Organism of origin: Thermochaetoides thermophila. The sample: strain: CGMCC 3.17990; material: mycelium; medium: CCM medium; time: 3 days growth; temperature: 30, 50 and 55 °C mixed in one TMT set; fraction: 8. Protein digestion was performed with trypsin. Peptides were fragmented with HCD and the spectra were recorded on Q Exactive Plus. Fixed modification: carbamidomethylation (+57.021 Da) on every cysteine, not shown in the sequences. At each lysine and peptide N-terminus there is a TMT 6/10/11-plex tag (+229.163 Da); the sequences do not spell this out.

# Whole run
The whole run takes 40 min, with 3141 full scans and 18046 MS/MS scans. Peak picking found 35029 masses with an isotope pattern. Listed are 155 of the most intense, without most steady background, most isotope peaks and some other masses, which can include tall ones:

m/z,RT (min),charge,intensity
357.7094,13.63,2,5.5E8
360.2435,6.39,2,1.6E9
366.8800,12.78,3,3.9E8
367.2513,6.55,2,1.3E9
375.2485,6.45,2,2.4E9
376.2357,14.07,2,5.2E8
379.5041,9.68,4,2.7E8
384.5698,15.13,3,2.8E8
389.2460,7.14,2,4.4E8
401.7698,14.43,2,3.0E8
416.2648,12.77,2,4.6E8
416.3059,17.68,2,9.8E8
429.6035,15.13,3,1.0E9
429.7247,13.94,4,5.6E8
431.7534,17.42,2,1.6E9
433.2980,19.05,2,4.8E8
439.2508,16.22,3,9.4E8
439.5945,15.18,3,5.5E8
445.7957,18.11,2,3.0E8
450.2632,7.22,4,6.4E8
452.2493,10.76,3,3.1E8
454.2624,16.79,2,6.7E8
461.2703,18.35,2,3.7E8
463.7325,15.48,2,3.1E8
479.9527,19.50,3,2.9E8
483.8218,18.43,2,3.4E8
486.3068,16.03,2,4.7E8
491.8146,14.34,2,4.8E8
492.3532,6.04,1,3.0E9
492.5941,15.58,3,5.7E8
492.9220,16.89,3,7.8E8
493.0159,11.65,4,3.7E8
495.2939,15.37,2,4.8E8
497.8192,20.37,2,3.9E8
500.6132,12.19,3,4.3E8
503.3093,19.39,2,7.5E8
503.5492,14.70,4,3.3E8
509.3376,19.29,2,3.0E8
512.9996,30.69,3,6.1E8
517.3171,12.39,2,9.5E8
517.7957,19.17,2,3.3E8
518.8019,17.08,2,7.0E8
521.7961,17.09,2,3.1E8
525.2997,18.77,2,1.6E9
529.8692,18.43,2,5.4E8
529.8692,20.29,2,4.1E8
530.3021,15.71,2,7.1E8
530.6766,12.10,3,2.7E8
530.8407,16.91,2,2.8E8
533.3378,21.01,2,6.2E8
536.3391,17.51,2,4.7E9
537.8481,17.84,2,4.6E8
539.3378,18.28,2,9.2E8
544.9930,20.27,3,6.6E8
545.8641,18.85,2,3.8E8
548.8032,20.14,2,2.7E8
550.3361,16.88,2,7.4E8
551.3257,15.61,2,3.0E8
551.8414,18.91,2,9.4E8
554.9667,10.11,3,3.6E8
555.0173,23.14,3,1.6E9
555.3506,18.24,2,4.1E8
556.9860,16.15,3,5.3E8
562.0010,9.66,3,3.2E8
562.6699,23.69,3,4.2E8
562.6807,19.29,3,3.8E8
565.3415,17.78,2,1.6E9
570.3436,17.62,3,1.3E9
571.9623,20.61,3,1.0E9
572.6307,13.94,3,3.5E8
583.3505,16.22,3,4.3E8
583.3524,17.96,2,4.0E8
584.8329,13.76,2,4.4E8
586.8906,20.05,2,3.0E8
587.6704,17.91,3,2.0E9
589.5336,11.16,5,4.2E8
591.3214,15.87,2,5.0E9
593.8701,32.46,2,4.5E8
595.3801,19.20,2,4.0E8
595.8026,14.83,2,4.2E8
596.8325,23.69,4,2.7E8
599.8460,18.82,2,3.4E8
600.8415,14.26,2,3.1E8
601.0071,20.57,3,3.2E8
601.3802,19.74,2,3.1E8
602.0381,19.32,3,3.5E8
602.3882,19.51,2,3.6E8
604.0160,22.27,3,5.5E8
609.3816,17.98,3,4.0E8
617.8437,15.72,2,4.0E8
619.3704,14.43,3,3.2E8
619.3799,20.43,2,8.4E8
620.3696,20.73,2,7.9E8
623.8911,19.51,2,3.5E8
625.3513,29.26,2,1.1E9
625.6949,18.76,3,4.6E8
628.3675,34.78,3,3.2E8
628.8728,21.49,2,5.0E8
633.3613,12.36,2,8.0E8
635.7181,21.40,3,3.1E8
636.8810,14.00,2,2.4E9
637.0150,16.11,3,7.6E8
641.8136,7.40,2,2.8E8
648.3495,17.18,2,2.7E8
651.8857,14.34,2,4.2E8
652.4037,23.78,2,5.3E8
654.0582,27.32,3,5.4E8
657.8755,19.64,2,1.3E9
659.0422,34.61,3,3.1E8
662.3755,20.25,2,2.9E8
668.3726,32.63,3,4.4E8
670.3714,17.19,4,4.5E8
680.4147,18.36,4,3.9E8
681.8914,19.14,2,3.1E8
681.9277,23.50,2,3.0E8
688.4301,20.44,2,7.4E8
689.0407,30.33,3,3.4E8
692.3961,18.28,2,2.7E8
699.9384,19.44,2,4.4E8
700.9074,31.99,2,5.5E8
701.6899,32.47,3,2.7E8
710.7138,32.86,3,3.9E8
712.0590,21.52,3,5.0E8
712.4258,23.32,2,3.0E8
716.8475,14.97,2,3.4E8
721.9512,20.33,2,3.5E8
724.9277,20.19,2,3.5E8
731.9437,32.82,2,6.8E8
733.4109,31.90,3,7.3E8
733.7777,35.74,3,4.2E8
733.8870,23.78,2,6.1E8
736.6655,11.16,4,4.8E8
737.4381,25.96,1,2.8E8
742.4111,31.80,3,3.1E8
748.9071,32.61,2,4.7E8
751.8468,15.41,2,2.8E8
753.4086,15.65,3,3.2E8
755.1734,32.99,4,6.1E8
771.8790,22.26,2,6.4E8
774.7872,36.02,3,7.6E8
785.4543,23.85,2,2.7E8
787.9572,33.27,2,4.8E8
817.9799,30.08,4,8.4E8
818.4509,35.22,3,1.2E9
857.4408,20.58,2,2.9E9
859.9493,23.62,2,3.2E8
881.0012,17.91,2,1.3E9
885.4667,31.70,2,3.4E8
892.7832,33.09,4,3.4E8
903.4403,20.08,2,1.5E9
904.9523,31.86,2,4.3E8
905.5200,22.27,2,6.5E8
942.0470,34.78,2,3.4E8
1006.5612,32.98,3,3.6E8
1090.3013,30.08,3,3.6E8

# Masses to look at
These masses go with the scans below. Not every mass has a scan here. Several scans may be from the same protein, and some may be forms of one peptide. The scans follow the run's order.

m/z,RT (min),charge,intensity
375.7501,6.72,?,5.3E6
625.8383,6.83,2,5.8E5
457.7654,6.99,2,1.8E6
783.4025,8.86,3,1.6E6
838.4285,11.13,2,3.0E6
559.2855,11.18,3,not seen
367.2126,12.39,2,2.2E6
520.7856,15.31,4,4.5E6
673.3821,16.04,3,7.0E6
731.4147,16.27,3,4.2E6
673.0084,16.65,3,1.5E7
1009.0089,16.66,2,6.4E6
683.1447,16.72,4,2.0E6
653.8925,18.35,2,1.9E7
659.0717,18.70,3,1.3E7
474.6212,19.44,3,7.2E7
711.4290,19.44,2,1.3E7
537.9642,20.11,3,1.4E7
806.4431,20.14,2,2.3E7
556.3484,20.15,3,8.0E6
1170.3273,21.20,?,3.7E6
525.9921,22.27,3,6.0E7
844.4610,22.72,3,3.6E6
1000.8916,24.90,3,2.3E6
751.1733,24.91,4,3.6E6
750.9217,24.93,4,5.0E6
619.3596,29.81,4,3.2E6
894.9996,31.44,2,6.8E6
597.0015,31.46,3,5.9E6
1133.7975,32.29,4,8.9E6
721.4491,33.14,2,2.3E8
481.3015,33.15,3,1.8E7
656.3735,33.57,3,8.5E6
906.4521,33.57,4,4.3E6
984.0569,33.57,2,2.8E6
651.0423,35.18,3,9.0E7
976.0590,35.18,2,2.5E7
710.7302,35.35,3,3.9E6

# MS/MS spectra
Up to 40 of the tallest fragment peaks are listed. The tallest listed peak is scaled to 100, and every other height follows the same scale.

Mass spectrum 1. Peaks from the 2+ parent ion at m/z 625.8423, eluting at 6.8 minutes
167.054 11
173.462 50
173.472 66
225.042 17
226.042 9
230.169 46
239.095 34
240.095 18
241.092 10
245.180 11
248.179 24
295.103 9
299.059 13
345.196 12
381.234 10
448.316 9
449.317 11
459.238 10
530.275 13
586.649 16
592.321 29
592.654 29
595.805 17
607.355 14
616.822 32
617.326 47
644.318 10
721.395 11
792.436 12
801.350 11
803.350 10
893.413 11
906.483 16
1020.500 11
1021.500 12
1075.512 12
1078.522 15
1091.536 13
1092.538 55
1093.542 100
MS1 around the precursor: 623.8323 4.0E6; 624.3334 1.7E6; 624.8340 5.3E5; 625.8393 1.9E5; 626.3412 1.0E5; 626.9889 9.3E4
Possible peptides:
1. DNANGSSK (0.98)
Source protein: Uncharacterized protein (CTHT_0013260, G0S1E0, Chaetomium thermophilum)
Identified fragments: 230.169 is whole tag; 345.196 is b1; 459.238 is b2; 530.275 is b3; 607.355 is y4; 617.326 is p-NH3++; 644.318 is b4; 721.395 is y5; 792.436 is y6; 906.483 is y7

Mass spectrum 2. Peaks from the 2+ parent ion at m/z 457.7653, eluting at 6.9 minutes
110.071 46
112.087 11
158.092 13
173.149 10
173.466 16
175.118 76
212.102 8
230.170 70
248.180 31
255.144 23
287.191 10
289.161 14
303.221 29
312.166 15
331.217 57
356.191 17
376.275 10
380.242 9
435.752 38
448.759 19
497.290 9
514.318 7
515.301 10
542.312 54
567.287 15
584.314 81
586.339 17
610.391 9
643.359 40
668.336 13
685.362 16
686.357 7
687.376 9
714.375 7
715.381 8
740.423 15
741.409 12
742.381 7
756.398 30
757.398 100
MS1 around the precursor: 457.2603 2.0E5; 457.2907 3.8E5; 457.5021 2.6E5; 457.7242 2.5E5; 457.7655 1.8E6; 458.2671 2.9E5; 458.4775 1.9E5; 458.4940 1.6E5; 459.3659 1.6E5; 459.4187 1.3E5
Possible peptides:
1. TPSAGPR (0.98)
Source protein: Putative ATP-binding cassette protein (CTHT_0067790, G0SGW3, Chaetomium thermophilum)
Identified fragments: 112.087 is immonium R-NH3; 158.092 is y1-NH3; 175.118 is y1; 230.170 is whole tag; 255.144 is y2-NH3; 303.221 is a1; 312.166 is y3-NH3; 331.217 is b1; 448.759 is p-H2O++; 497.290 is b3-H2O; 515.301 is b3; 567.287 is y6-NH3; 584.314 is y6; 586.339 is b4; 643.359 is b5

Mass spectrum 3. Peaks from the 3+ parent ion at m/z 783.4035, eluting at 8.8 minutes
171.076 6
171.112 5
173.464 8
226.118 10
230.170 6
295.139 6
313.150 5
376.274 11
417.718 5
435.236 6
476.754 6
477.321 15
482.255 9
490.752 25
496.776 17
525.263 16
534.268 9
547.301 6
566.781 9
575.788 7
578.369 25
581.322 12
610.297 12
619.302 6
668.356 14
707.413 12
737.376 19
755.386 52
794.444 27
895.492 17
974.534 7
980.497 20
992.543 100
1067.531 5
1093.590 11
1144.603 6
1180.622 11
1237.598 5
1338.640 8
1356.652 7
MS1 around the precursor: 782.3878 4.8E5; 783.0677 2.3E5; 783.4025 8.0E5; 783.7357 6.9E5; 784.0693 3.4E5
Possible peptides:
1. HDVSSPQSTSTPTSETTK (0.99)
Source protein: Uncharacterized protein (CTHT_0013260, G0S1E0, Chaetomium thermophilum)
Identified fragments: 226.118 is int(PQ); 230.170 is whole tag; 295.139 is int(SPQ-H2O); 313.150 is int(SPQ); 376.274 is y1; 417.718 is b6-H2O++; 477.321 is y2; 482.255 is b2; 490.752 is b7++; 496.776 is y7++; 525.263 is b8-H2O++; 534.268 is b8++; 547.301 is y8++; 575.788 is b9-H2O++; 578.369 is y3; 581.322 is b3; 619.302 is b10-H2O++; 668.356 is b4; 707.413 is y4; 737.376 is b5-H2O; 755.386 is b5; 794.444 is y5; 895.492 is y6; 974.534 is y7-H2O; 980.497 is b7; 992.543 is y7; 1067.531 is b8; 1093.590 is y8; 1180.622 is y9; 1237.598 is b10-H2O; 1338.640 is b11-H2O; 1356.652 is b11

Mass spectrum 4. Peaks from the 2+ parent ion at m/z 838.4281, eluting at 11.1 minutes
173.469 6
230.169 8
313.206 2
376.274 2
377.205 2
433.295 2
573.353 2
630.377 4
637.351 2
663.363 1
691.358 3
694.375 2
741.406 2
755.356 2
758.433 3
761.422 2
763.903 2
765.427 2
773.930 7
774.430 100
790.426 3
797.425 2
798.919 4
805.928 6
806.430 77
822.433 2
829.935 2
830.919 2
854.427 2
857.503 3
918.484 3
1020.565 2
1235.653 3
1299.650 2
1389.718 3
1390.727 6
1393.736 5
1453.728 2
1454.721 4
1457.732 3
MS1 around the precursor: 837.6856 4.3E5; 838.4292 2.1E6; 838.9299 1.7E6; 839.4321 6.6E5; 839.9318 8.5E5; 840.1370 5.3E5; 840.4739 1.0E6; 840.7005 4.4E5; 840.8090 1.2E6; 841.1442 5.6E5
Possible peptides:
1. M[+15.9949]GGTYVQGGM[+15.9949]GK (0.90)
Source protein: L-arabinitol 4-dehydrogenase (CTHT_0073860, G0SHY8, Chaetomium thermophilum)
Identified fragments: 230.169 is whole tag; 376.274 is y1; 377.205 is b1; 433.295 is y2; 573.353 is y4-CH4SO; 630.377 is y5-CH4SO; 637.351 is y4; 691.358 is b5-CH4SO; 694.375 is y5; 755.356 is b5; 758.433 is y6-CH4SO; 790.426 is b6-CH4SO; 806.430 is p-CH4SO++; 822.433 is y6; 854.427 is b6; 857.503 is y7-CH4SO; 918.484 is b7-CH4SO; 1020.565 is y8-CH4SO; 1235.653 is y11-CH4SO; 1299.650 is y11

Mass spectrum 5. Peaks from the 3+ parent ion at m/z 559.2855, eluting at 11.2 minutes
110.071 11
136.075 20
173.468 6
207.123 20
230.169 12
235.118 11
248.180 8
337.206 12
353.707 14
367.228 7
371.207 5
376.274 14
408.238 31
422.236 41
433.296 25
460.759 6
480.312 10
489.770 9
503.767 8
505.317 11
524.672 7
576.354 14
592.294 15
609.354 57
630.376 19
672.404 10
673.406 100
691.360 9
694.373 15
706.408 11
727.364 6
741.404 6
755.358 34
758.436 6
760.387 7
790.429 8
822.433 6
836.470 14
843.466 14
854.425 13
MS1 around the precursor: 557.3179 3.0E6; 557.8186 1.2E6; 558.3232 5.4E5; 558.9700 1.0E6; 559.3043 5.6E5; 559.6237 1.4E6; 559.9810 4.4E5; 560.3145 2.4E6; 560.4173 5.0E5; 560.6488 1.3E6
Same neutral mass as scan 4, in a different charge state and at about the same time. Shared peaks include that scan's b5, b6, y1, y2, y5 and y6.
Possible peptides:
1. M[+15.9949]GGTYVQGGM[+15.9949]GK (0.90)
Source protein: L-arabinitol 4-dehydrogenase (CTHT_0073860, G0SHY8, Chaetomium thermophilum)
Identified fragments: 136.075 is immonium Y; 230.169 is whole tag; 376.274 is y1; 433.296 is y2; 592.294 is b4; 630.376 is y5-CH4SO; 691.360 is b5-CH4SO; 694.373 is y5; 727.364 is a5; 755.358 is b5; 758.436 is y6-CH4SO; 790.429 is b6-CH4SO; 822.433 is y6; 854.425 is b6

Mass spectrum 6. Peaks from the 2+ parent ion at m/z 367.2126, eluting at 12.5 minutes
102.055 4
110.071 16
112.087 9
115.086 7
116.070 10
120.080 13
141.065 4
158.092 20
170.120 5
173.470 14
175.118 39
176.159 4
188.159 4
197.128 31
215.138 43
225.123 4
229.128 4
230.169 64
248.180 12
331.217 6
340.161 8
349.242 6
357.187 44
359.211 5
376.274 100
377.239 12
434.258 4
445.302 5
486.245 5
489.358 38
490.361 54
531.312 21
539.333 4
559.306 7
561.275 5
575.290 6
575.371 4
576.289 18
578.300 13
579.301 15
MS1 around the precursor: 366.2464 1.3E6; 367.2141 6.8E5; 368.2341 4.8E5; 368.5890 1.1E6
Possible peptides: none found

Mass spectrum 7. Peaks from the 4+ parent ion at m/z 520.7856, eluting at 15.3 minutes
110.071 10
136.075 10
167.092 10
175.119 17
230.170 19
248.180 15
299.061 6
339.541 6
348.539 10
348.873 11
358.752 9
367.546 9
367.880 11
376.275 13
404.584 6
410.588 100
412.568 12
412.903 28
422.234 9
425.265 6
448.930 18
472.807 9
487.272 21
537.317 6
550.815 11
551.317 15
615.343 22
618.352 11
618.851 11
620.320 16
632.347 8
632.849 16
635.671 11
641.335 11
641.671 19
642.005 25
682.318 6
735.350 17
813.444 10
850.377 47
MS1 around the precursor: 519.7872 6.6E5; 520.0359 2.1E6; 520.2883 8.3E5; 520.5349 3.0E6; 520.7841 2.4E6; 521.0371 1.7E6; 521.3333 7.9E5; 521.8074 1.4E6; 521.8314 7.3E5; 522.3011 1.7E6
Possible peptides:
1. FQDDDERVEAIKR at M+1 (0.98)
Source protein: Putative exocyst complex component sec3 protein (CTHT_0043330, G0S8T7, Chaetomium thermophilum)
Identified fragments: 175.119 is y1; 230.170 is whole tag; 358.752 is y4++; 410.588 is y8+++; 448.930 is y9+++; 472.807 is y6++; 487.272 is y10+++; 620.320 is b3; 635.671 is b12+++; 682.318 is b9++; 735.350 is b4; 850.377 is b5

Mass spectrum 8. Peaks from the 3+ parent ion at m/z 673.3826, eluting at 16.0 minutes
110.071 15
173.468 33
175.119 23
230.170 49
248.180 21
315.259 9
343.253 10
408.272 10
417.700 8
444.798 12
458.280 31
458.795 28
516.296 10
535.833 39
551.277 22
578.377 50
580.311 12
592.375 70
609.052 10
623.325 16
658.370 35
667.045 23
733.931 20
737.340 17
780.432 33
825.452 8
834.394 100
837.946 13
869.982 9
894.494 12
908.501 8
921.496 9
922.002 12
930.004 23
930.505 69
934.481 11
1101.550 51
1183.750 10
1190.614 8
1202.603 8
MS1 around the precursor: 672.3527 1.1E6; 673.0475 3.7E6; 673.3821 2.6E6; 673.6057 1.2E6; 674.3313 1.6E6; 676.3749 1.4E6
Possible peptides:
1. IN[+0.9840]KTPGLPGESTTSR at M+1 (0.90)
Source protein: Putative mitochondrial phosphate carrier protein (CTHT_0005820, G0RY88, Chaetomium thermophilum)
Identified fragments: 175.119 is y1; 230.170 is whole tag; 315.259 is a1; 343.253 is b1; 408.272 is b3++; 417.700 is y8++; 458.280 is b2; 458.795 is b4++; 535.833 is b6++; 551.277 is y5; 592.375 is b7++; 667.045 is p-H2O+++; 733.931 is b10++; 737.340 is y7; 780.432 is y13++; 834.394 is y8; 837.946 is y14++; 869.982 is b13-NH3++; 1101.550 is y11; 1183.750 is b7; 1202.603 is y12

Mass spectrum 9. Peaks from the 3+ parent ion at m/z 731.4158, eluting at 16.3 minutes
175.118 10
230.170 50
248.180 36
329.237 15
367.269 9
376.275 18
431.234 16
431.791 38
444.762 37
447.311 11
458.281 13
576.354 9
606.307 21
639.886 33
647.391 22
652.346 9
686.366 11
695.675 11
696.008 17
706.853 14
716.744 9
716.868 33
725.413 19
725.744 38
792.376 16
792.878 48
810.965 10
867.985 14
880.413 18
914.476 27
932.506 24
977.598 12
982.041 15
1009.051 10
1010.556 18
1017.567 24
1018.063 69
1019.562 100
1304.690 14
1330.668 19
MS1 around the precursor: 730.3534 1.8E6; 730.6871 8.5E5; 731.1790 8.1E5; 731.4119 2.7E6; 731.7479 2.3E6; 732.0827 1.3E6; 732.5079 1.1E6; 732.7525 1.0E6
Possible peptides:
1. VENGGLDTTVDEKK (0.99)
Source protein: L-arabinitol 4-dehydrogenase (CTHT_0073860, G0SHY8, Chaetomium thermophilum)
Identified fragments: 230.170 is whole tag; 329.237 is b1; 367.269 is y2++; 376.275 is y1; 431.791 is y3++; 458.281 is b2; 639.886 is y7++; 686.366 is b5; 725.413 is p-H2O+++; 725.744 is p-NH3+++; 810.965 is y11++; 867.985 is y12++; 914.476 is b7; 932.506 is y13++; 977.598 is y4; 1330.668 is b11

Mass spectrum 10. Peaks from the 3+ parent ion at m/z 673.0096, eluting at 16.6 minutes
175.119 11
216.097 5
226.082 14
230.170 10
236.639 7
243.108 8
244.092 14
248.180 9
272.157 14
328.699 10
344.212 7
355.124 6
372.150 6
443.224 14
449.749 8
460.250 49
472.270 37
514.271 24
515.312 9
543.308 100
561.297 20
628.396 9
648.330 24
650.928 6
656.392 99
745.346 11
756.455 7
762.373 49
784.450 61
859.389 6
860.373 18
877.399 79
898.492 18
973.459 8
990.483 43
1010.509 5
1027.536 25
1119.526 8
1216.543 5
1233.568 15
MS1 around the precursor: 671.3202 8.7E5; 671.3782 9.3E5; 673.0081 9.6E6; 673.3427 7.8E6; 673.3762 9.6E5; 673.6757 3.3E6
Possible peptides:
1. NQALQNELDNSTPTSR (0.99)
Source protein: Nuclear distribution protein PAC1 (PAC1, G0S3A8, Chaetomium thermophilum)
Identified fragments: 175.119 is y1; 216.097 is int(NE-CO); 226.082 is int(NE-H2O); 230.170 is whole tag; 243.108 is int(QN); 244.092 is int(NE); 344.212 is b1; 372.150 is int(QNE); 443.224 is y4-NH3; 460.250 is y4; 472.270 is b2; 515.312 is a3; 543.308 is b3; 561.297 is y5; 628.396 is a4; 648.330 is y6; 656.392 is b4; 745.346 is y7-NH3; 756.455 is a5; 762.373 is y7; 784.450 is b5; 859.389 is y8-H2O; 860.373 is y8-NH3; 877.399 is y8; 898.492 is b6; 973.459 is y9-NH3; 990.483 is y9; 1010.509 is b7-NH3; 1027.536 is b7; 1119.526 is y10; 1216.543 is y11-NH3; 1233.568 is y11

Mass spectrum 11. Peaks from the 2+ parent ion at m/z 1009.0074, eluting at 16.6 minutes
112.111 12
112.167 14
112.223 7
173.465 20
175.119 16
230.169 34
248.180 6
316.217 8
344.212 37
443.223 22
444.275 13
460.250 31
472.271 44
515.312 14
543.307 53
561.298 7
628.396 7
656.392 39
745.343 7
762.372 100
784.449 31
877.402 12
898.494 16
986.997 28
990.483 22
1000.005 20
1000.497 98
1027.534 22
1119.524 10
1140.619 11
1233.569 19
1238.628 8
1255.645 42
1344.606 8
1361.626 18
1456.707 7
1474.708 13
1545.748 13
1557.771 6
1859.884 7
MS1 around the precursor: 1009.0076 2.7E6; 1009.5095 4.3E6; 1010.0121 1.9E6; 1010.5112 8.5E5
Same neutral mass as scan 10, at another charge and at about the same time. The peaks in common include that scan's y1, y4, y5, y7, y8, y9, y10 and y11.
Possible peptides:
1. NQALQNELDNSTPTSR (0.99)
Source protein: Nuclear distribution protein PAC1 (PAC1, G0S3A8, Chaetomium thermophilum)
Identified fragments: 175.119 is y1; 230.169 is whole tag; 316.217 is a1; 344.212 is b1; 443.223 is y4-NH3; 444.275 is a2; 460.250 is y4; 472.271 is b2; 515.312 is a3; 543.307 is b3; 561.298 is y5; 628.396 is a4; 656.392 is b4; 745.343 is y7-NH3; 762.372 is y7; 784.449 is b5; 877.402 is y8; 898.494 is b6; 990.483 is y9; 1000.005 is p-H2O++; 1000.497 is p-NH3++; 1027.534 is b7; 1119.524 is y10; 1140.619 is b8; 1233.569 is y11; 1238.628 is b9-NH3; 1255.645 is b9; 1344.606 is y12-NH3; 1361.626 is y12; 1456.707 is b11; 1474.708 is y13; 1545.748 is y14; 1557.771 is b12

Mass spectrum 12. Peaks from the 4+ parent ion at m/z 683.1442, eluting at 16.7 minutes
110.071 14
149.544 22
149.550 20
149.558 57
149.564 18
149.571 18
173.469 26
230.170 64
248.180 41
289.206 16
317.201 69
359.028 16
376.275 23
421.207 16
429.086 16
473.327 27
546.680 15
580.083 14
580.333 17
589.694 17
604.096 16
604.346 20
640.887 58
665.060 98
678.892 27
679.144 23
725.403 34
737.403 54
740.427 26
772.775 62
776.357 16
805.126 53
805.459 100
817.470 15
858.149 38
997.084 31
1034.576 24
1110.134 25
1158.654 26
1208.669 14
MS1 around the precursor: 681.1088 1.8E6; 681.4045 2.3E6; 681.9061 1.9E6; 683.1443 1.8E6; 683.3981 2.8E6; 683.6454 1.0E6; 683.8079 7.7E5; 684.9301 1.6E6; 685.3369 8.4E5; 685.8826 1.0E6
Possible peptides:
1. SPPPEPEEKPGLGPMVRPK (0.99)
Source protein: Putative exocyst complex component sec3 protein (CTHT_0043330, G0S8T7, Chaetomium thermophilum)
Identified fragments: 230.170 is whole tag; 289.206 is a1; 317.201 is b1; 376.275 is y1; 421.207 is int(PPPE); 473.327 is y2; 546.680 is y11+++; 589.694 is y12+++; 604.096 is y18++++; 604.346 is y18++++ M+1; 640.887 is y10++; 665.060 is y14+++; 678.892 is p-NH3++++; 679.144 is p-NH3++++ M+1; 725.403 is b9++; 737.403 is b5; 740.427 is y16+++; 772.775 is y17+++; 805.126 is y18+++; 805.459 is y18+++ M+1; 997.084 is y14++; 1110.134 is y16++; 1158.654 is y17++

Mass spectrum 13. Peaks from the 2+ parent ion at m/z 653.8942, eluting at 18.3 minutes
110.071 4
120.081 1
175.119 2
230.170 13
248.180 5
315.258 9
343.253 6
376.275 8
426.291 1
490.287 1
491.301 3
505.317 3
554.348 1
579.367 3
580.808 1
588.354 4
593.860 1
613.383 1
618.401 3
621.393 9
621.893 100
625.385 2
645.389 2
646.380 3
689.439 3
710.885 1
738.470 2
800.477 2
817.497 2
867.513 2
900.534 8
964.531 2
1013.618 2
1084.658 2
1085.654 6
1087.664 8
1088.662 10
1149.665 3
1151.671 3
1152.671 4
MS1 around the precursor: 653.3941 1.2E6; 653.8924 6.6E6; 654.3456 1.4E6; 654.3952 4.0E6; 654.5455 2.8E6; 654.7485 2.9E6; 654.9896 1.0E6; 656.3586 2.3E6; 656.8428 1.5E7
Possible peptides:
1. IM[+15.9949]QALEK (0.98)
Source protein: 40S ribosomal protein S19-like protein (CTHT_0071200, G0SFK8, Chaetomium thermophilum)
Identified fragments: 230.170 is whole tag; 315.258 is a1; 343.253 is b1; 376.275 is y1; 426.291 is b2-CH4SO; 490.287 is b2; 505.317 is y2; 554.348 is b3-CH4SO; 618.401 is y3; 621.893 is p-CH4SO++; 625.385 is b4-CH4SO; 689.439 is y4; 738.470 is b5-CH4SO; 817.497 is y5; 867.513 is b6-CH4SO; 900.534 is y6-CH4SO; 964.531 is y6

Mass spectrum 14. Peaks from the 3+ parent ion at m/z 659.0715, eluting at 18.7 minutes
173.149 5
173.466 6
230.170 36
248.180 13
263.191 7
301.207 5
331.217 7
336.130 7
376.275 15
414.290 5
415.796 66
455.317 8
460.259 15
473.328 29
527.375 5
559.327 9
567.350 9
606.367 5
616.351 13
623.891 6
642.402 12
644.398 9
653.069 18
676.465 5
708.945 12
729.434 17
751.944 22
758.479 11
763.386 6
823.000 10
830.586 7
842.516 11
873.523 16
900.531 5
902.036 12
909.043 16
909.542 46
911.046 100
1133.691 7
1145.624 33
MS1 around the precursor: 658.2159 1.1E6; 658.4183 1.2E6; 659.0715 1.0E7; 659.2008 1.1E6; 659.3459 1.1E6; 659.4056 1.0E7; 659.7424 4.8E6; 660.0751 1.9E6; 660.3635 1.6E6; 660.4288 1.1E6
Possible peptides:
1. TEVGILSTDKPK (0.99)
Source protein: Protein PBN1 (CTHT_0022750, G0S4G7, Chaetomium thermophilum)
Identified fragments: 230.170 is whole tag; 331.217 is b1; 376.275 is y1; 415.796 is y3++; 455.317 is y2-H2O; 460.259 is b2; 473.328 is y2; 559.327 is b3; 567.350 is y6++; 616.351 is b4; 623.891 is y7++; 653.069 is p-H2O+++; 708.945 is y9++; 729.434 is b5; 751.944 is b10++; 758.479 is y10++; 823.000 is y11++; 830.586 is y3; 842.516 is b6; 1133.691 is y6; 1145.624 is b9

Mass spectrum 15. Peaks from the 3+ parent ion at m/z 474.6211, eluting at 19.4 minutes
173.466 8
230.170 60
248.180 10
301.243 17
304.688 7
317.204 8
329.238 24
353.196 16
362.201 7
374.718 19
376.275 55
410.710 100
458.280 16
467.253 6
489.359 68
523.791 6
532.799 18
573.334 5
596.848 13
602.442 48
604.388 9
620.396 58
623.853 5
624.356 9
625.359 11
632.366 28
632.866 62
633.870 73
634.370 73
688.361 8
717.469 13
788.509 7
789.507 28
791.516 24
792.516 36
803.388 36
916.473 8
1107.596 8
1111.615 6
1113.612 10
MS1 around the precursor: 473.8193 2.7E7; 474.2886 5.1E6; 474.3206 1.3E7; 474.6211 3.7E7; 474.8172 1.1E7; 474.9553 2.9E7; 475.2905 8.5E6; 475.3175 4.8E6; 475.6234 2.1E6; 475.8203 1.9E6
Possible peptides:
1. FGRDDILK (0.99)
Source protein: Pre-mRNA splicing factor (Srp1)-like protein (CTHT_0045250, G0S9B7, Chaetomium thermophilum)
Identified fragments: 230.170 is whole tag; 353.196 is b4++; 376.275 is y1; 410.710 is b5++; 467.253 is b6++; 489.359 is y2; 523.791 is b7++; 573.334 is b3-NH3; 602.442 is y3; 688.361 is b4-NH3; 717.469 is y4; 803.388 is b5-NH3; 916.473 is b6-NH3

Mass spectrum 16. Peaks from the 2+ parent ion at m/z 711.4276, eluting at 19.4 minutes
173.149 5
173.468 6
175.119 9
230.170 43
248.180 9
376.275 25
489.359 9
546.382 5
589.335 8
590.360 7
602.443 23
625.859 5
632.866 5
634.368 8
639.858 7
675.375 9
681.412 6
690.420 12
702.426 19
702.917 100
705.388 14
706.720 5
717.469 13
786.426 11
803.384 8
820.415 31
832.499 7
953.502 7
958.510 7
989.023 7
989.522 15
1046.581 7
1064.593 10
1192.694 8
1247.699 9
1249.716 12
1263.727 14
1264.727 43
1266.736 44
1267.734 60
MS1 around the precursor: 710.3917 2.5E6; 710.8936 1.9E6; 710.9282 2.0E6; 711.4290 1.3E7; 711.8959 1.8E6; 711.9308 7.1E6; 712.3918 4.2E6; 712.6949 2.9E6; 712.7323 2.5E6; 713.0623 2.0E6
Same neutral mass as scan 15, in a different charge state and at about the same time. Recurring here: scan 15's y1, y2, y3 and y4.
Possible peptides:
1. FGRDDILK (0.99)
Source protein: Pre-mRNA splicing factor (Srp1)-like protein (CTHT_0045250, G0S9B7, Chaetomium thermophilum)
Identified fragments: 230.170 is whole tag; 376.275 is y1; 489.359 is y2; 590.360 is b3; 602.443 is y3; 702.426 is p-H2O++; 702.917 is p-NH3++; 705.388 is b4; 717.469 is y4; 803.384 is b5-NH3; 820.415 is b5; 832.499 is y5; 1046.581 is b7

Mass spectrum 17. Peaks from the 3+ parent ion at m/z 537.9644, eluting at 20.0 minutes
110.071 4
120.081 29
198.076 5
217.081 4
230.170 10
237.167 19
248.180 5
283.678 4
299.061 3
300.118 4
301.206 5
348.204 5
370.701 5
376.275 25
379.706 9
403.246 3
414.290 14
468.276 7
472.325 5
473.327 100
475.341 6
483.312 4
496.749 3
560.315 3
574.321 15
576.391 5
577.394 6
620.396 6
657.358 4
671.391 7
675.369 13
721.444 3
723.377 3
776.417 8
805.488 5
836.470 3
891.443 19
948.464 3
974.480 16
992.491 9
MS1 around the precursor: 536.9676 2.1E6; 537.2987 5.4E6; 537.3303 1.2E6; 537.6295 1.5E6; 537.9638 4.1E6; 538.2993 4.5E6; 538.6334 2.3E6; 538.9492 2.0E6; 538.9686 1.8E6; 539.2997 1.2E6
Possible peptides:
1. AICTTDTFPK (0.99)
Source protein: Arginine biosynthesis bifunctional protein ArgJ, mitochondrial (CTHT_0066530, G0SGJ3, Chaetomium thermophilum)
Identified fragments: 120.081 is immonium F; 217.081 is int(TD); 230.170 is whole tag; 237.167 is y2++; 301.206 is b1; 376.275 is y1; 414.290 is b2; 473.327 is y2; 574.321 is b3; 620.396 is y3; 657.358 is b4-H2O; 675.369 is b4; 721.444 is y4; 776.417 is b5; 836.470 is y5; 891.443 is b6; 974.480 is b7-H2O; 992.491 is b7

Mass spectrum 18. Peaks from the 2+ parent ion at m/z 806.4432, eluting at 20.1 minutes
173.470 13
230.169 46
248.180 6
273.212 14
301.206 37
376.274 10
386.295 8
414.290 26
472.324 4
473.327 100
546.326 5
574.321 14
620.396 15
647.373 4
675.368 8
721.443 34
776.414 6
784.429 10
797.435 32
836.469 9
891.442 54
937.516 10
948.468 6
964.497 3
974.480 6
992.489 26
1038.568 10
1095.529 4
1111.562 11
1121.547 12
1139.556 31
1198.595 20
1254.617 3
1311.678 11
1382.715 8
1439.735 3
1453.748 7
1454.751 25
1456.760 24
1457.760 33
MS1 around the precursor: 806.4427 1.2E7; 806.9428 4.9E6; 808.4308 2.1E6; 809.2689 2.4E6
The same neutral mass as scan 17, in a different charge state and at about the same time. Shared peaks include scan 17's b5, b6, b7, y1, y2, y3, y4 and y5.
Possible peptides:
1. AICTTDTFPK (0.99)
Source protein: Arginine biosynthesis bifunctional protein ArgJ, mitochondrial (CTHT_0066530, G0SGJ3, Chaetomium thermophilum)
Identified fragments: 230.169 is whole tag; 273.212 is a1; 301.206 is b1; 376.274 is y1; 386.295 is a2; 414.290 is b2; 473.327 is y2; 546.326 is a3; 574.321 is b3; 620.396 is y3; 647.373 is a4; 675.368 is b4; 721.443 is y4; 776.414 is b5; 797.435 is p-H2O++; 836.469 is y5; 891.442 is b6; 937.516 is y6; 964.497 is a7; 974.480 is b7-H2O; 992.489 is b7; 1038.568 is y7; 1111.562 is a8; 1121.547 is b8-H2O; 1139.556 is b8; 1198.595 is y8; 1311.678 is y9

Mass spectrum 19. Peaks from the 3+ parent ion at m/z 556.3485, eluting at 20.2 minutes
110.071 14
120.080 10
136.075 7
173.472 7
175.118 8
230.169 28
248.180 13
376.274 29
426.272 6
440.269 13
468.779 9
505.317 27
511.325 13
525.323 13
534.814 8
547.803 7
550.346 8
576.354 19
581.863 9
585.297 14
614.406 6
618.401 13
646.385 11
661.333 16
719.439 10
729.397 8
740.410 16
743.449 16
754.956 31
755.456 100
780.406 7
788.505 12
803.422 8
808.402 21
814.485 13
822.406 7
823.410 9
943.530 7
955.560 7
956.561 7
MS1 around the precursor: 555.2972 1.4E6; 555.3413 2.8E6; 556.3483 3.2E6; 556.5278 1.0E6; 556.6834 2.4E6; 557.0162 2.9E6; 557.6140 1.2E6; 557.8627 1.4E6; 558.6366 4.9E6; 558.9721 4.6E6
Possible peptides:
1. KYEGLLEK (0.99)
Source protein: Nuclear distribution protein PAC1 (PAC1, G0S3A8, Chaetomium thermophilum)
Identified fragments: 136.075 is immonium Y; 230.169 is whole tag; 376.274 is y1; 440.269 is b3++; 468.779 is b4++; 505.317 is y2; 525.323 is b5++; 550.346 is p-H2O+++; 581.863 is b6++; 618.401 is y3; 646.385 is b7++; 788.505 is y5
Probably co-isolated: ILASEAEM[+15.9949]AEK, charge 3, m/z 555.97; its peaks: 576.354 is y3; 614.406 is b4; 743.449 is b5; 814.485 is b6; 943.530 is b7

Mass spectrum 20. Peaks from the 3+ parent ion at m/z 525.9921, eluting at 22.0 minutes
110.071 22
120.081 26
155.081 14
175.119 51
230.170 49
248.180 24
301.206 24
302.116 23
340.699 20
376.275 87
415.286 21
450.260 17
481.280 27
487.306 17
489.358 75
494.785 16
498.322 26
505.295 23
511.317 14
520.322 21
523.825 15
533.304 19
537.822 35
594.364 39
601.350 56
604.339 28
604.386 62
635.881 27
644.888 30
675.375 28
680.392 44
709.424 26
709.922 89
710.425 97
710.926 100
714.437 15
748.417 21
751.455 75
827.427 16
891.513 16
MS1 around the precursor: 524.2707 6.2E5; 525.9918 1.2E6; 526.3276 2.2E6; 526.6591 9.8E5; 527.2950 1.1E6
Possible peptides:
1. KENMLLTLR (0.75)
Source protein: Tyrosine specific protein phosphatases domain-containing protein (CTHT_0011380, G0S0V5, Chaetomium thermophilum), if the peptide is right
Identified fragments: 175.119 is y1; 230.170 is whole tag; 481.280 is b4++; 520.322 is p-NH3+++; 537.822 is b5++; 594.364 is b6++; 635.881 is b7-H2O++; 644.888 is b7++
Probably co-isolated: APQPGM[+15.9949]FDLK, charge 3, m/z 526.63; its peaks: 376.275 is y1; 489.358 is y2; 604.386 is y3; 680.392 is b5; 751.455 is y4; 827.427 is b6

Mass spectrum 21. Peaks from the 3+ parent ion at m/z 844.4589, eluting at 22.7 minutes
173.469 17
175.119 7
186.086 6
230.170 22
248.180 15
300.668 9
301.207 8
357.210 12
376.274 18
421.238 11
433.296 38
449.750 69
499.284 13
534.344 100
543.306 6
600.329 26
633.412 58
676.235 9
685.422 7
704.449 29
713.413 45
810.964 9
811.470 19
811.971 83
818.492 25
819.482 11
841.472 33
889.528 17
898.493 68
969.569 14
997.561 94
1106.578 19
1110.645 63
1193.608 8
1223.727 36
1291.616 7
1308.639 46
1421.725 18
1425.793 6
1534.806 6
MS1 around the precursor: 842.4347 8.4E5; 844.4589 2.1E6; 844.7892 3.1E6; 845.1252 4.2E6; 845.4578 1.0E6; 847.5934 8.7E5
Possible peptides:
1. ANQGIQGVIIN[+0.9840]SGCANAVTGK (0.98)
Source protein: Arginine biosynthesis bifunctional protein ArgJ, mitochondrial (CTHT_0066530, G0SGJ3, Chaetomium thermophilum)
Identified fragments: 186.086 is int(QG); 230.170 is whole tag; 301.207 is b1; 376.274 is y1; 433.296 is y2; 534.344 is y3; 543.306 is b3; 600.329 is b4; 633.412 is y4; 685.422 is a5; 704.449 is y5; 713.413 is b5; 818.492 is y6; 841.472 is b6; 889.528 is y7; 898.493 is b7; 969.569 is a8; 997.561 is b8; 1106.578 is y9; 1110.645 is b9; 1193.608 is y10; 1223.727 is b10; 1291.616 is y11-NH3; 1308.639 is y11; 1421.725 is y12; 1425.793 is b12; 1534.806 is y13

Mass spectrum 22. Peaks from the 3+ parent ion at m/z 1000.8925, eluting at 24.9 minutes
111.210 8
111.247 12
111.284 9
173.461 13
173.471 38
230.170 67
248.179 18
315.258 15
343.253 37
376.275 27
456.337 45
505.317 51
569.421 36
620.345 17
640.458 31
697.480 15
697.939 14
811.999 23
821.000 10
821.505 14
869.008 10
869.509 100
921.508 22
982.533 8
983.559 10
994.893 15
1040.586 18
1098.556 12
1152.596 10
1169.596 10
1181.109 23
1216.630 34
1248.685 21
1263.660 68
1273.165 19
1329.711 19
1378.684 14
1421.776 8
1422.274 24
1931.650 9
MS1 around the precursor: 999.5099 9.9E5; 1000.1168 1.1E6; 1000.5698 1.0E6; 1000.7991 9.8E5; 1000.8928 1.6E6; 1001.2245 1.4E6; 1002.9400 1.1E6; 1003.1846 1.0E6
Possible peptides:
1. ILIAGPNEKVEN[+0.9840]GGLDTTVDEK (0.99)
Source protein: L-arabinitol 4-dehydrogenase (CTHT_0073860, G0SHY8, Chaetomium thermophilum)
Identified fragments: 230.170 is whole tag; 315.258 is a1; 343.253 is b1; 376.275 is y1; 456.337 is b2; 505.317 is y2; 569.421 is b3; 620.345 is y3; 640.458 is b4; 697.480 is b5; 697.939 is b9++; 811.999 is b11++; 869.509 is b12++; 921.508 is y6; 982.533 is y14++; 994.893 is p-H2O+++; 1040.586 is b16++; 1152.596 is y17++; 1181.109 is y18++; 1216.630 is y19++; 1248.685 is b20++; 1263.660 is y10; 1273.165 is y20++; 1329.711 is y21++; 1378.684 is y11

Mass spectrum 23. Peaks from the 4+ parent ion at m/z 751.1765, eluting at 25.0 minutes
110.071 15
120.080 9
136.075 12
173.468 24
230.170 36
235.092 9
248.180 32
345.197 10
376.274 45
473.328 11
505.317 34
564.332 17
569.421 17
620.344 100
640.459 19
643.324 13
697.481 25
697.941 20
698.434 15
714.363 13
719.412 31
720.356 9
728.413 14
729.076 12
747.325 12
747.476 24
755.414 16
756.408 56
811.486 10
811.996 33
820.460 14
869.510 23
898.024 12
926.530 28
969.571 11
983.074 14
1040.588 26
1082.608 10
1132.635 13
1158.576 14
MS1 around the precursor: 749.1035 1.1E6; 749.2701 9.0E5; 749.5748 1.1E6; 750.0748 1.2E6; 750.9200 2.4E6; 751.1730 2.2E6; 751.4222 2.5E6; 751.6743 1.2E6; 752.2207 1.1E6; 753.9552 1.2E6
Possible peptides:
1. ILIAGPNEKVEN[+0.9840]GGLDTTVDEK at M+1 (0.90)
Source protein: L-arabinitol 4-dehydrogenase (CTHT_0073860, G0SHY8, Chaetomium thermophilum)
Identified fragments: 230.170 is whole tag; 376.274 is y1; 505.317 is y2; 569.421 is b3; 620.344 is y3; 640.459 is b4; 697.481 is b5; 697.941 is b9++; 719.412 is y4; 747.476 is b10++; 811.996 is b11++; 820.460 is y5; 869.510 is b12++; 898.024 is b13++; 926.530 is b14++; 983.074 is b15++; 1040.588 is b16++; 1132.635 is b18-H2O++

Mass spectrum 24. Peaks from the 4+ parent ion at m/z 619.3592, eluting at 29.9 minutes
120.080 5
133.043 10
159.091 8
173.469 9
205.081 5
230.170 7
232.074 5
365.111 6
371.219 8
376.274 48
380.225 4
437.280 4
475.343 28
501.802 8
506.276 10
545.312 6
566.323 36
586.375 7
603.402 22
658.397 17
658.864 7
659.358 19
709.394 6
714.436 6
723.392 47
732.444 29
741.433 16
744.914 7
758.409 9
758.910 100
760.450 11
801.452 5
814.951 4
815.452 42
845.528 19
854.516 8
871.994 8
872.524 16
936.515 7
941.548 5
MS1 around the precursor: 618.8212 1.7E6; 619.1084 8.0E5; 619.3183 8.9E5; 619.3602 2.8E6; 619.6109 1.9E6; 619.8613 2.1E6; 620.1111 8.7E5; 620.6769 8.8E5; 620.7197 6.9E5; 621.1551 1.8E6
Possible peptides:
1. QTGKEEWQAIIEQVK (0.99)
Source protein: Putative voltage-gated protein (CTHT_0063760, G0SEH4, Chaetomium thermophilum)
Identified fragments: 159.091 is immonium W; 230.170 is whole tag; 376.274 is y1; 437.280 is b4++; 475.343 is y2; 501.802 is b5++; 566.323 is b6++; 586.375 is y3-NH3; 603.402 is y3; 659.358 is b7++; 714.436 is y4-H2O; 723.392 is b8++; 732.444 is y4; 758.910 is b9++; 815.452 is b10++; 845.528 is y5; 871.994 is b11++; 936.515 is b12++
Probably co-isolated: DVTLTLCAD, charge 2, m/z 618.82; its peaks: 205.081 is y2; 365.111 is y3; 545.312 is b3; 658.397 is b4; 872.524 is b6

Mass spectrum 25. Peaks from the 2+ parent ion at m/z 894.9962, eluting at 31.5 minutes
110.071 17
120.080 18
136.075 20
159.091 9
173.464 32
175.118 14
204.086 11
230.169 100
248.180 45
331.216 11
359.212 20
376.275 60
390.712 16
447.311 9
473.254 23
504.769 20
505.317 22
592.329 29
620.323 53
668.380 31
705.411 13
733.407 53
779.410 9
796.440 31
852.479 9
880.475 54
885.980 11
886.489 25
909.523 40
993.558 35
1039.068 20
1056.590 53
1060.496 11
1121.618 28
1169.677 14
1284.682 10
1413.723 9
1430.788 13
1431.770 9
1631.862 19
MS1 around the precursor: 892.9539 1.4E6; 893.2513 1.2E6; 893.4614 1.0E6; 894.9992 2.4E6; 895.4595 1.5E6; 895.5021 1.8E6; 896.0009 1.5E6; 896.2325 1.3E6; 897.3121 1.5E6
Possible peptides:
1. ENFIFLQYEK (0.99)
Source protein: UBX domain-containing protein (CTHT_0055830, G0SC40, Chaetomium thermophilum)
Identified fragments: 120.080 is immonium F; 136.075 is immonium Y; 230.169 is whole tag; 331.216 is a1; 359.212 is b1; 376.275 is y1; 473.254 is b2; 505.317 is y2; 592.329 is a3; 620.323 is b3; 668.380 is y3; 705.411 is a4; 733.407 is b4; 779.410 is y4-NH3; 796.440 is y4; 852.479 is a5; 880.475 is b5; 886.489 is p-NH3++; 909.523 is y5; 993.558 is b6; 1056.590 is y6; 1121.618 is b7; 1169.677 is y7; 1284.682 is b8; 1413.723 is b9; 1430.788 is y9

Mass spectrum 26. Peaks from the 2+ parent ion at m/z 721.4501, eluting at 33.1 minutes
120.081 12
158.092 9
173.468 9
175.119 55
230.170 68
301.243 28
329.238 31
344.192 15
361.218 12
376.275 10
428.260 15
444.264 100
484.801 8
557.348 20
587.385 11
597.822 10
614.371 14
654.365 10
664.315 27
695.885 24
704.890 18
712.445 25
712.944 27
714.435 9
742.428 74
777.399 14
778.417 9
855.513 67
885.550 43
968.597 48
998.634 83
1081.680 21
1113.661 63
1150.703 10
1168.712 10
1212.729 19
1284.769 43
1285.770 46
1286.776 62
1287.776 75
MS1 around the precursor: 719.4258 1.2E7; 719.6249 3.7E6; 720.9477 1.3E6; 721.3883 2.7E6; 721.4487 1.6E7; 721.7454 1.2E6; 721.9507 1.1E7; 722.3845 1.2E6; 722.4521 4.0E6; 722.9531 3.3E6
Possible peptides:
1. VDIGQILISVR (0.99)
Source protein: 60S ribosomal protein L10-like protein (CTHT_0063830, G0SEI1, Chaetomium thermophilum)
Identified fragments: 158.092 is y1-NH3; 175.119 is y1; 230.170 is whole tag; 301.243 is a1; 329.238 is b1; 344.192 is y3-NH3; 361.218 is y3; 444.264 is b2; 557.348 is b3; 587.385 is y5; 614.371 is b4; 712.445 is p-H2O++; 712.944 is p-H2O++ M+1; 714.435 is a5; 742.428 is b5; 855.513 is b6; 885.550 is y8; 968.597 is b7; 998.634 is y9; 1081.680 is b8; 1113.661 is y10; 1150.703 is b9-H2O; 1168.712 is b9

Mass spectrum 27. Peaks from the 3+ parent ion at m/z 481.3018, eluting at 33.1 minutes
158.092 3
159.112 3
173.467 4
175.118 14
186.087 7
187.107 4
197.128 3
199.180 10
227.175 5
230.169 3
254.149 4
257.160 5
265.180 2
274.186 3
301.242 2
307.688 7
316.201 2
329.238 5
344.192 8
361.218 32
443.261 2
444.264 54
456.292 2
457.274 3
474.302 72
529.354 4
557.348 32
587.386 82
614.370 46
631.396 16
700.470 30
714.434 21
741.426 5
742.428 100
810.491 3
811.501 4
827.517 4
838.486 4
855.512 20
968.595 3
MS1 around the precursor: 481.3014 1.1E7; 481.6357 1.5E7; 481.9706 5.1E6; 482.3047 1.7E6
The same neutral mass as scan 26, at another charge and at about the same time. Shared peaks include that scan's b3, b4, b5, b6, b7, y1, y3 and y5.
Possible peptides:
1. VDIGQILISVR (0.99)
Source protein: 60S ribosomal protein L10-like protein (CTHT_0063830, G0SEI1, Chaetomium thermophilum)
Identified fragments: 158.092 is y1-NH3; 159.112 is int(SV-CO); 175.118 is y1; 186.087 is int(GQ); 187.107 is int(SV); 199.180 is int(IL-CO); 227.175 is int(IL); 230.169 is whole tag; 257.160 is y2-NH3; 274.186 is y2; 301.242 is a1; 329.238 is b1; 344.192 is y3-NH3; 361.218 is y3; 444.264 is b2; 456.292 is y4-H2O; 457.274 is y4-NH3; 474.302 is y4; 529.354 is a3; 557.348 is b3; 587.386 is y5; 614.370 is b4; 700.470 is y6; 714.434 is a5; 742.428 is b5; 811.501 is y7-NH3; 827.517 is a6; 838.486 is b6-NH3; 855.512 is b6; 968.595 is b7

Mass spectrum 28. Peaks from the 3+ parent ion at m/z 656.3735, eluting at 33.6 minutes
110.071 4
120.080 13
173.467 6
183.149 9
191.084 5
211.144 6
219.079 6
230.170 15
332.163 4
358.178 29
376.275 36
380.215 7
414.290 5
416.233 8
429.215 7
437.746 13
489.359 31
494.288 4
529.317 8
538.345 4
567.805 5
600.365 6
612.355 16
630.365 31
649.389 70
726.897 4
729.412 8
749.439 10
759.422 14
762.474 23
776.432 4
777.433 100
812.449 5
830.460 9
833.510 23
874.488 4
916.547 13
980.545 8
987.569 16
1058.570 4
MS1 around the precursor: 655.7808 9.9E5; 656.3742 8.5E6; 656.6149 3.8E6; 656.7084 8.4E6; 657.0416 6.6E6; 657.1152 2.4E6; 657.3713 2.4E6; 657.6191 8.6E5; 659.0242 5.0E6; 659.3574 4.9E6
Possible peptides:
1. ADITFPIM[+15.9949]ALCLK (0.99)
Source protein: L-arabinitol 4-dehydrogenase (CTHT_0073860, G0SHY8, Chaetomium thermophilum)
Identified fragments: 120.080 is immonium F; 183.149 is int(PI-CO); 191.084 is int(M[+15.9949]A-CO); 211.144 is int(PI); 219.079 is int(M[+15.9949]A); 230.170 is whole tag; 332.163 is int(IM[+15.9949]A); 358.178 is int(PIM[+15.9949]); 376.275 is y1; 416.233 is b2; 429.215 is int(PIM[+15.9949]A); 489.359 is y2; 529.317 is b3; 612.355 is b4-H2O; 630.365 is b4; 649.389 is y3; 749.439 is a5; 759.422 is b5-H2O; 762.474 is y4; 777.433 is b5; 833.510 is y5; 874.488 is b6; 916.547 is y6-CH4SO; 980.545 is y6; 987.569 is b7

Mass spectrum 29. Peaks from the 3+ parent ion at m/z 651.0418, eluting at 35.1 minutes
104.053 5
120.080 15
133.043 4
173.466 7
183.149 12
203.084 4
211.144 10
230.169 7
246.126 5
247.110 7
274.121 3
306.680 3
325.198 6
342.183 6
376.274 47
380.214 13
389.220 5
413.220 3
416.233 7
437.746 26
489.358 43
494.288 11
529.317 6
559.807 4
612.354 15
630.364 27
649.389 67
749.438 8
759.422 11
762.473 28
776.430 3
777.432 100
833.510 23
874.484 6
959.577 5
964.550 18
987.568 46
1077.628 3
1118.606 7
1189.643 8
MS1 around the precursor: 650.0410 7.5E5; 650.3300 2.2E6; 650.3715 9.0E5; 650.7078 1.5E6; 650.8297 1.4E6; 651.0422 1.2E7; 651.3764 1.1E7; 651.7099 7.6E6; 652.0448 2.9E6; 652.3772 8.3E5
Relative to scan 28, the neutral mass is about 16.00 Da lighter. Recurring here: that scan's b5, b6, b7, y1, y2, y3, y4 and y5. Shifted by that mass: scan 28's y6 to 964.550.
Possible peptides:
1. ADITFPIMALCLK (0.99)
Source protein: L-arabinitol 4-dehydrogenase (CTHT_0073860, G0SHY8, Chaetomium thermophilum)
Identified fragments: 104.053 is immonium M; 120.080 is immonium F; 133.043 is immonium C(cam); 183.149 is int(PI-CO); 203.084 is int(MA); 211.144 is int(PI); 230.169 is whole tag; 246.126 is int(LC-CO); 274.121 is int(LC); 325.198 is y3++; 342.183 is int(PIM); 376.274 is y1; 413.220 is int(PIMA); 416.233 is b2; 489.358 is y2; 529.317 is b3; 612.354 is b4-H2O; 630.364 is b4; 649.389 is y3; 749.438 is a5; 759.422 is b5-H2O; 762.473 is y4; 777.432 is b5; 833.510 is y5; 874.484 is b6; 959.577 is a7; 964.550 is y6; 987.568 is b7; 1077.628 is y7; 1118.606 is b8; 1189.643 is b9

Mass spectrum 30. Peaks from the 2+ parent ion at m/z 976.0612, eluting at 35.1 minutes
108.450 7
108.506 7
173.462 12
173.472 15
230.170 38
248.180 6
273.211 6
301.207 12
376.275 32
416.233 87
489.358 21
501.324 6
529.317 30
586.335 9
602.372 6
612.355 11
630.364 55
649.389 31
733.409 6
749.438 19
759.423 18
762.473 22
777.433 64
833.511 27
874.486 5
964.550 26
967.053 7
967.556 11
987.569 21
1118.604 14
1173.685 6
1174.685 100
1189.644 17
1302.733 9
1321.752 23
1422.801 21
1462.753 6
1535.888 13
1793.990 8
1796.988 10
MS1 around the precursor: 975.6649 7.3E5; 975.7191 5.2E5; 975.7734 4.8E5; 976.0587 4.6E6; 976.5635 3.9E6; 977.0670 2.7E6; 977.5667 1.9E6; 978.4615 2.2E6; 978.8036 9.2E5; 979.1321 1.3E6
Same neutral mass as scan 29, at another charge and at about the same time. The peaks in common include that scan's b8, b9, y1, y2, y3, y4, y5 and y6.
Possible peptides:
1. ADITFPIMALCLK (0.99)
Source protein: L-arabinitol 4-dehydrogenase (CTHT_0073860, G0SHY8, Chaetomium thermophilum)
Identified fragments: 230.170 is whole tag; 273.211 is a1; 301.207 is b1; 376.275 is y1; 416.233 is b2; 489.358 is y2; 501.324 is a3; 529.317 is b3; 602.372 is a4; 612.355 is b4-H2O; 630.364 is b4; 649.389 is y3; 749.438 is a5; 759.423 is b5-H2O; 762.473 is y4; 777.433 is b5; 833.511 is y5; 874.486 is b6; 964.550 is y6; 967.053 is p-H2O++; 967.556 is p-H2O++ M+1; 987.569 is b7; 1118.604 is b8; 1174.685 is y8; 1189.644 is b9; 1302.733 is b10; 1321.752 is y9; 1422.801 is y10; 1462.753 is b11; 1535.888 is y11

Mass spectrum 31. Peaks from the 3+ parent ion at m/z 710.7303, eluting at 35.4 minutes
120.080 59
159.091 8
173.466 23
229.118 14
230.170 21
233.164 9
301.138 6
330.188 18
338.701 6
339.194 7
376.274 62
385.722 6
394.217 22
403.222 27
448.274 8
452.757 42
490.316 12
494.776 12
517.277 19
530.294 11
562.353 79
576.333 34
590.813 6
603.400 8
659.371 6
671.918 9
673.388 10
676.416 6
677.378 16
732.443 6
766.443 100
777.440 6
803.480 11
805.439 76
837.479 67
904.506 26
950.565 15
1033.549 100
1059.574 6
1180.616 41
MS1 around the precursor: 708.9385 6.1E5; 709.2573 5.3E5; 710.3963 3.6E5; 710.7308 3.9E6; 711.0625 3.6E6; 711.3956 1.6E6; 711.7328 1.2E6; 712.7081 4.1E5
Possible peptides:
1. FAQTQVEFIAGFWK (0.99)
Source protein: Putative voltage-gated protein (CTHT_0063760, G0SEH4, Chaetomium thermophilum)
Identified fragments: 120.080 is immonium F; 159.091 is immonium W; 229.118 is int(VE); 230.170 is whole tag; 376.274 is y1; 448.274 is b2; 562.353 is y2; 576.333 is b3; 659.371 is b4-H2O; 677.378 is b4; 766.443 is y4; 777.440 is a5; 805.439 is b5; 837.479 is y5; 904.506 is b6; 950.565 is y6; 1033.549 is b7; 1180.616 is b8

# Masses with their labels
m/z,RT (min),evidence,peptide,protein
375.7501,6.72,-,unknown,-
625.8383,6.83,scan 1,DNANGSSK,Uncharacterized protein (G0S1E0)
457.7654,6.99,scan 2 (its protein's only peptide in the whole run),TPSAGPR,Putative ATP-binding cassette protein (G0SGW3) (rests on one peptide)
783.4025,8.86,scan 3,HDVSSPQSTSTPTSETTK,Uncharacterized protein (G0S1E0)
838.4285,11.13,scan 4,M[+15.9949]GGTYVQGGM[+15.9949]GK,L-arabinitol 4-dehydrogenase (G0SHY8)
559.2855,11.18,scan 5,M[+15.9949]GGTYVQGGM[+15.9949]GK,L-arabinitol 4-dehydrogenase (G0SHY8)
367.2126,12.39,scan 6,unknown,-
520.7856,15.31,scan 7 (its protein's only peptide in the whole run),FQDDDERVEAIKR at M+1,Putative exocyst complex component sec3 protein (G0S8T7) (rests on one peptide)
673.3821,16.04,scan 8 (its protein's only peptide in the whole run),IN[+0.9840]KTPGLPGESTTSR at M+1,Putative mitochondrial phosphate carrier protein (G0RY88) (rests on one peptide)
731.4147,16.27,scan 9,VENGGLDTTVDEKK,L-arabinitol 4-dehydrogenase (G0SHY8)
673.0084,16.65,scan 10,NQALQNELDNSTPTSR,PAC1
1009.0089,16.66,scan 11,NQALQNELDNSTPTSR,PAC1
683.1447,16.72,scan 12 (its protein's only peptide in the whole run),SPPPEPEEKPGLGPMVRPK,Putative exocyst complex component sec3 protein (G0S8T7) (rests on one peptide)
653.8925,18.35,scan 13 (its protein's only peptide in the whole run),IM[+15.9949]QALEK,40S ribosomal protein S19-like protein (G0SFK8) (rests on one peptide)
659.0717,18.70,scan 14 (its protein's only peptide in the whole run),TEVGILSTDKPK,Protein PBN1 (G0S4G7) (rests on one peptide)
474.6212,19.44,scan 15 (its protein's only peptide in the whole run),FGRDDILK,Pre-mRNA splicing factor (Srp1)-like protein (G0S9B7) (rests on one peptide)
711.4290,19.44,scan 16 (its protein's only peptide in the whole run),FGRDDILK,Pre-mRNA splicing factor (Srp1)-like protein (G0S9B7) (rests on one peptide)
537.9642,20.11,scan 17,AICTTDTFPK,"Arginine biosynthesis bifunctional protein ArgJ, mitochondrial (G0SGJ3)"
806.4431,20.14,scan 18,AICTTDTFPK,"Arginine biosynthesis bifunctional protein ArgJ, mitochondrial (G0SGJ3)"
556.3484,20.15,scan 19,KYEGLLEK,PAC1
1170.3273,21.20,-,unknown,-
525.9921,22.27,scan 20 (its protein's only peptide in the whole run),KENMLLTLR (uncertain),"Tyrosine specific protein phosphatases domain-containing protein (G0S0V5), if the peptide is right (rests on one peptide)"
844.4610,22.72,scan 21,ANQGIQGVIIN[+0.9840]SGCANAVTGK,"Arginine biosynthesis bifunctional protein ArgJ, mitochondrial (G0SGJ3)"
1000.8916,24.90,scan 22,ILIAGPNEKVEN[+0.9840]GGLDTTVDEK,L-arabinitol 4-dehydrogenase (G0SHY8)
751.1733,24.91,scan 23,ILIAGPNEKVEN[+0.9840]GGLDTTVDEK at M+1,L-arabinitol 4-dehydrogenase (G0SHY8)
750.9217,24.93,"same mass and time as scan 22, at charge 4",ILIAGPNEKVEN[+0.9840]GGLDTTVDEK,L-arabinitol 4-dehydrogenase (G0SHY8)
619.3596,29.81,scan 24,QTGKEEWQAIIEQVK,Putative voltage-gated protein (G0SEH4)
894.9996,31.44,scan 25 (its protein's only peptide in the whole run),ENFIFLQYEK,UBX domain-containing protein (G0SC40) (rests on one peptide)
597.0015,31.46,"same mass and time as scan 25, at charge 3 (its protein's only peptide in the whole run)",ENFIFLQYEK,UBX domain-containing protein (G0SC40) (rests on one peptide)
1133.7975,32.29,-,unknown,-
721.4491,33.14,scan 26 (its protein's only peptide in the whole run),VDIGQILISVR,60S ribosomal protein L10-like protein (G0SEI1) (rests on one peptide)
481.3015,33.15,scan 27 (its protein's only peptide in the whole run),VDIGQILISVR,60S ribosomal protein L10-like protein (G0SEI1) (rests on one peptide)
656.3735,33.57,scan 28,ADITFPIM[+15.9949]ALCLK,L-arabinitol 4-dehydrogenase (G0SHY8)
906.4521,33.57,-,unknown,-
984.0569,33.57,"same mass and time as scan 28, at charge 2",ADITFPIM[+15.9949]ALCLK,L-arabinitol 4-dehydrogenase (G0SHY8)
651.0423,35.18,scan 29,ADITFPIMALCLK,L-arabinitol 4-dehydrogenase (G0SHY8)
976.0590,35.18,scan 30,ADITFPIMALCLK,L-arabinitol 4-dehydrogenase (G0SHY8)
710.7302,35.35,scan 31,FAQTQVEFIAGFWK,Putative voltage-gated protein (G0SEH4)

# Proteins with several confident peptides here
- Scans 1 and 3: 2 peptides of Uncharacterized protein (CTHT_0013260, G0S1E0, Chaetomium thermophilum). These scans cover residues 74-99 of its 222 residues.
- Scans 4, 5, 9, 22, 23, 28, 29 and 30: 4 peptides of L-arabinitol 4-dehydrogenase (CTHT_0073860, G0SHY8, Chaetomium thermophilum). These scans cover residues 267-291 and 348-370 of its 383 residues.
- Scans 7 and 12: 2 peptides of Putative exocyst complex component sec3 protein (CTHT_0043330, G0S8T7, Chaetomium thermophilum). These scans cover residues 461-479 and 667-679 of its 1438 residues.
- Scans 10, 11 and 19: 2 peptides of Nuclear distribution protein PAC1 (PAC1, G0S3A8, Chaetomium thermophilum). These scans cover residues 51-58 and 77-92 of its 462 residues.
- Scans 17, 18 and 21: 2 peptides of Arginine biosynthesis bifunctional protein ArgJ, mitochondrial (CTHT_0066530, G0SGJ3, Chaetomium thermophilum). These scans cover residues 132-152 and 216-225 of its 803 residues.
- Scans 24 and 31: 2 peptides of Putative voltage-gated protein (CTHT_0063760, G0SEH4, Chaetomium thermophilum). These scans cover residues 242-270 of its 347 residues.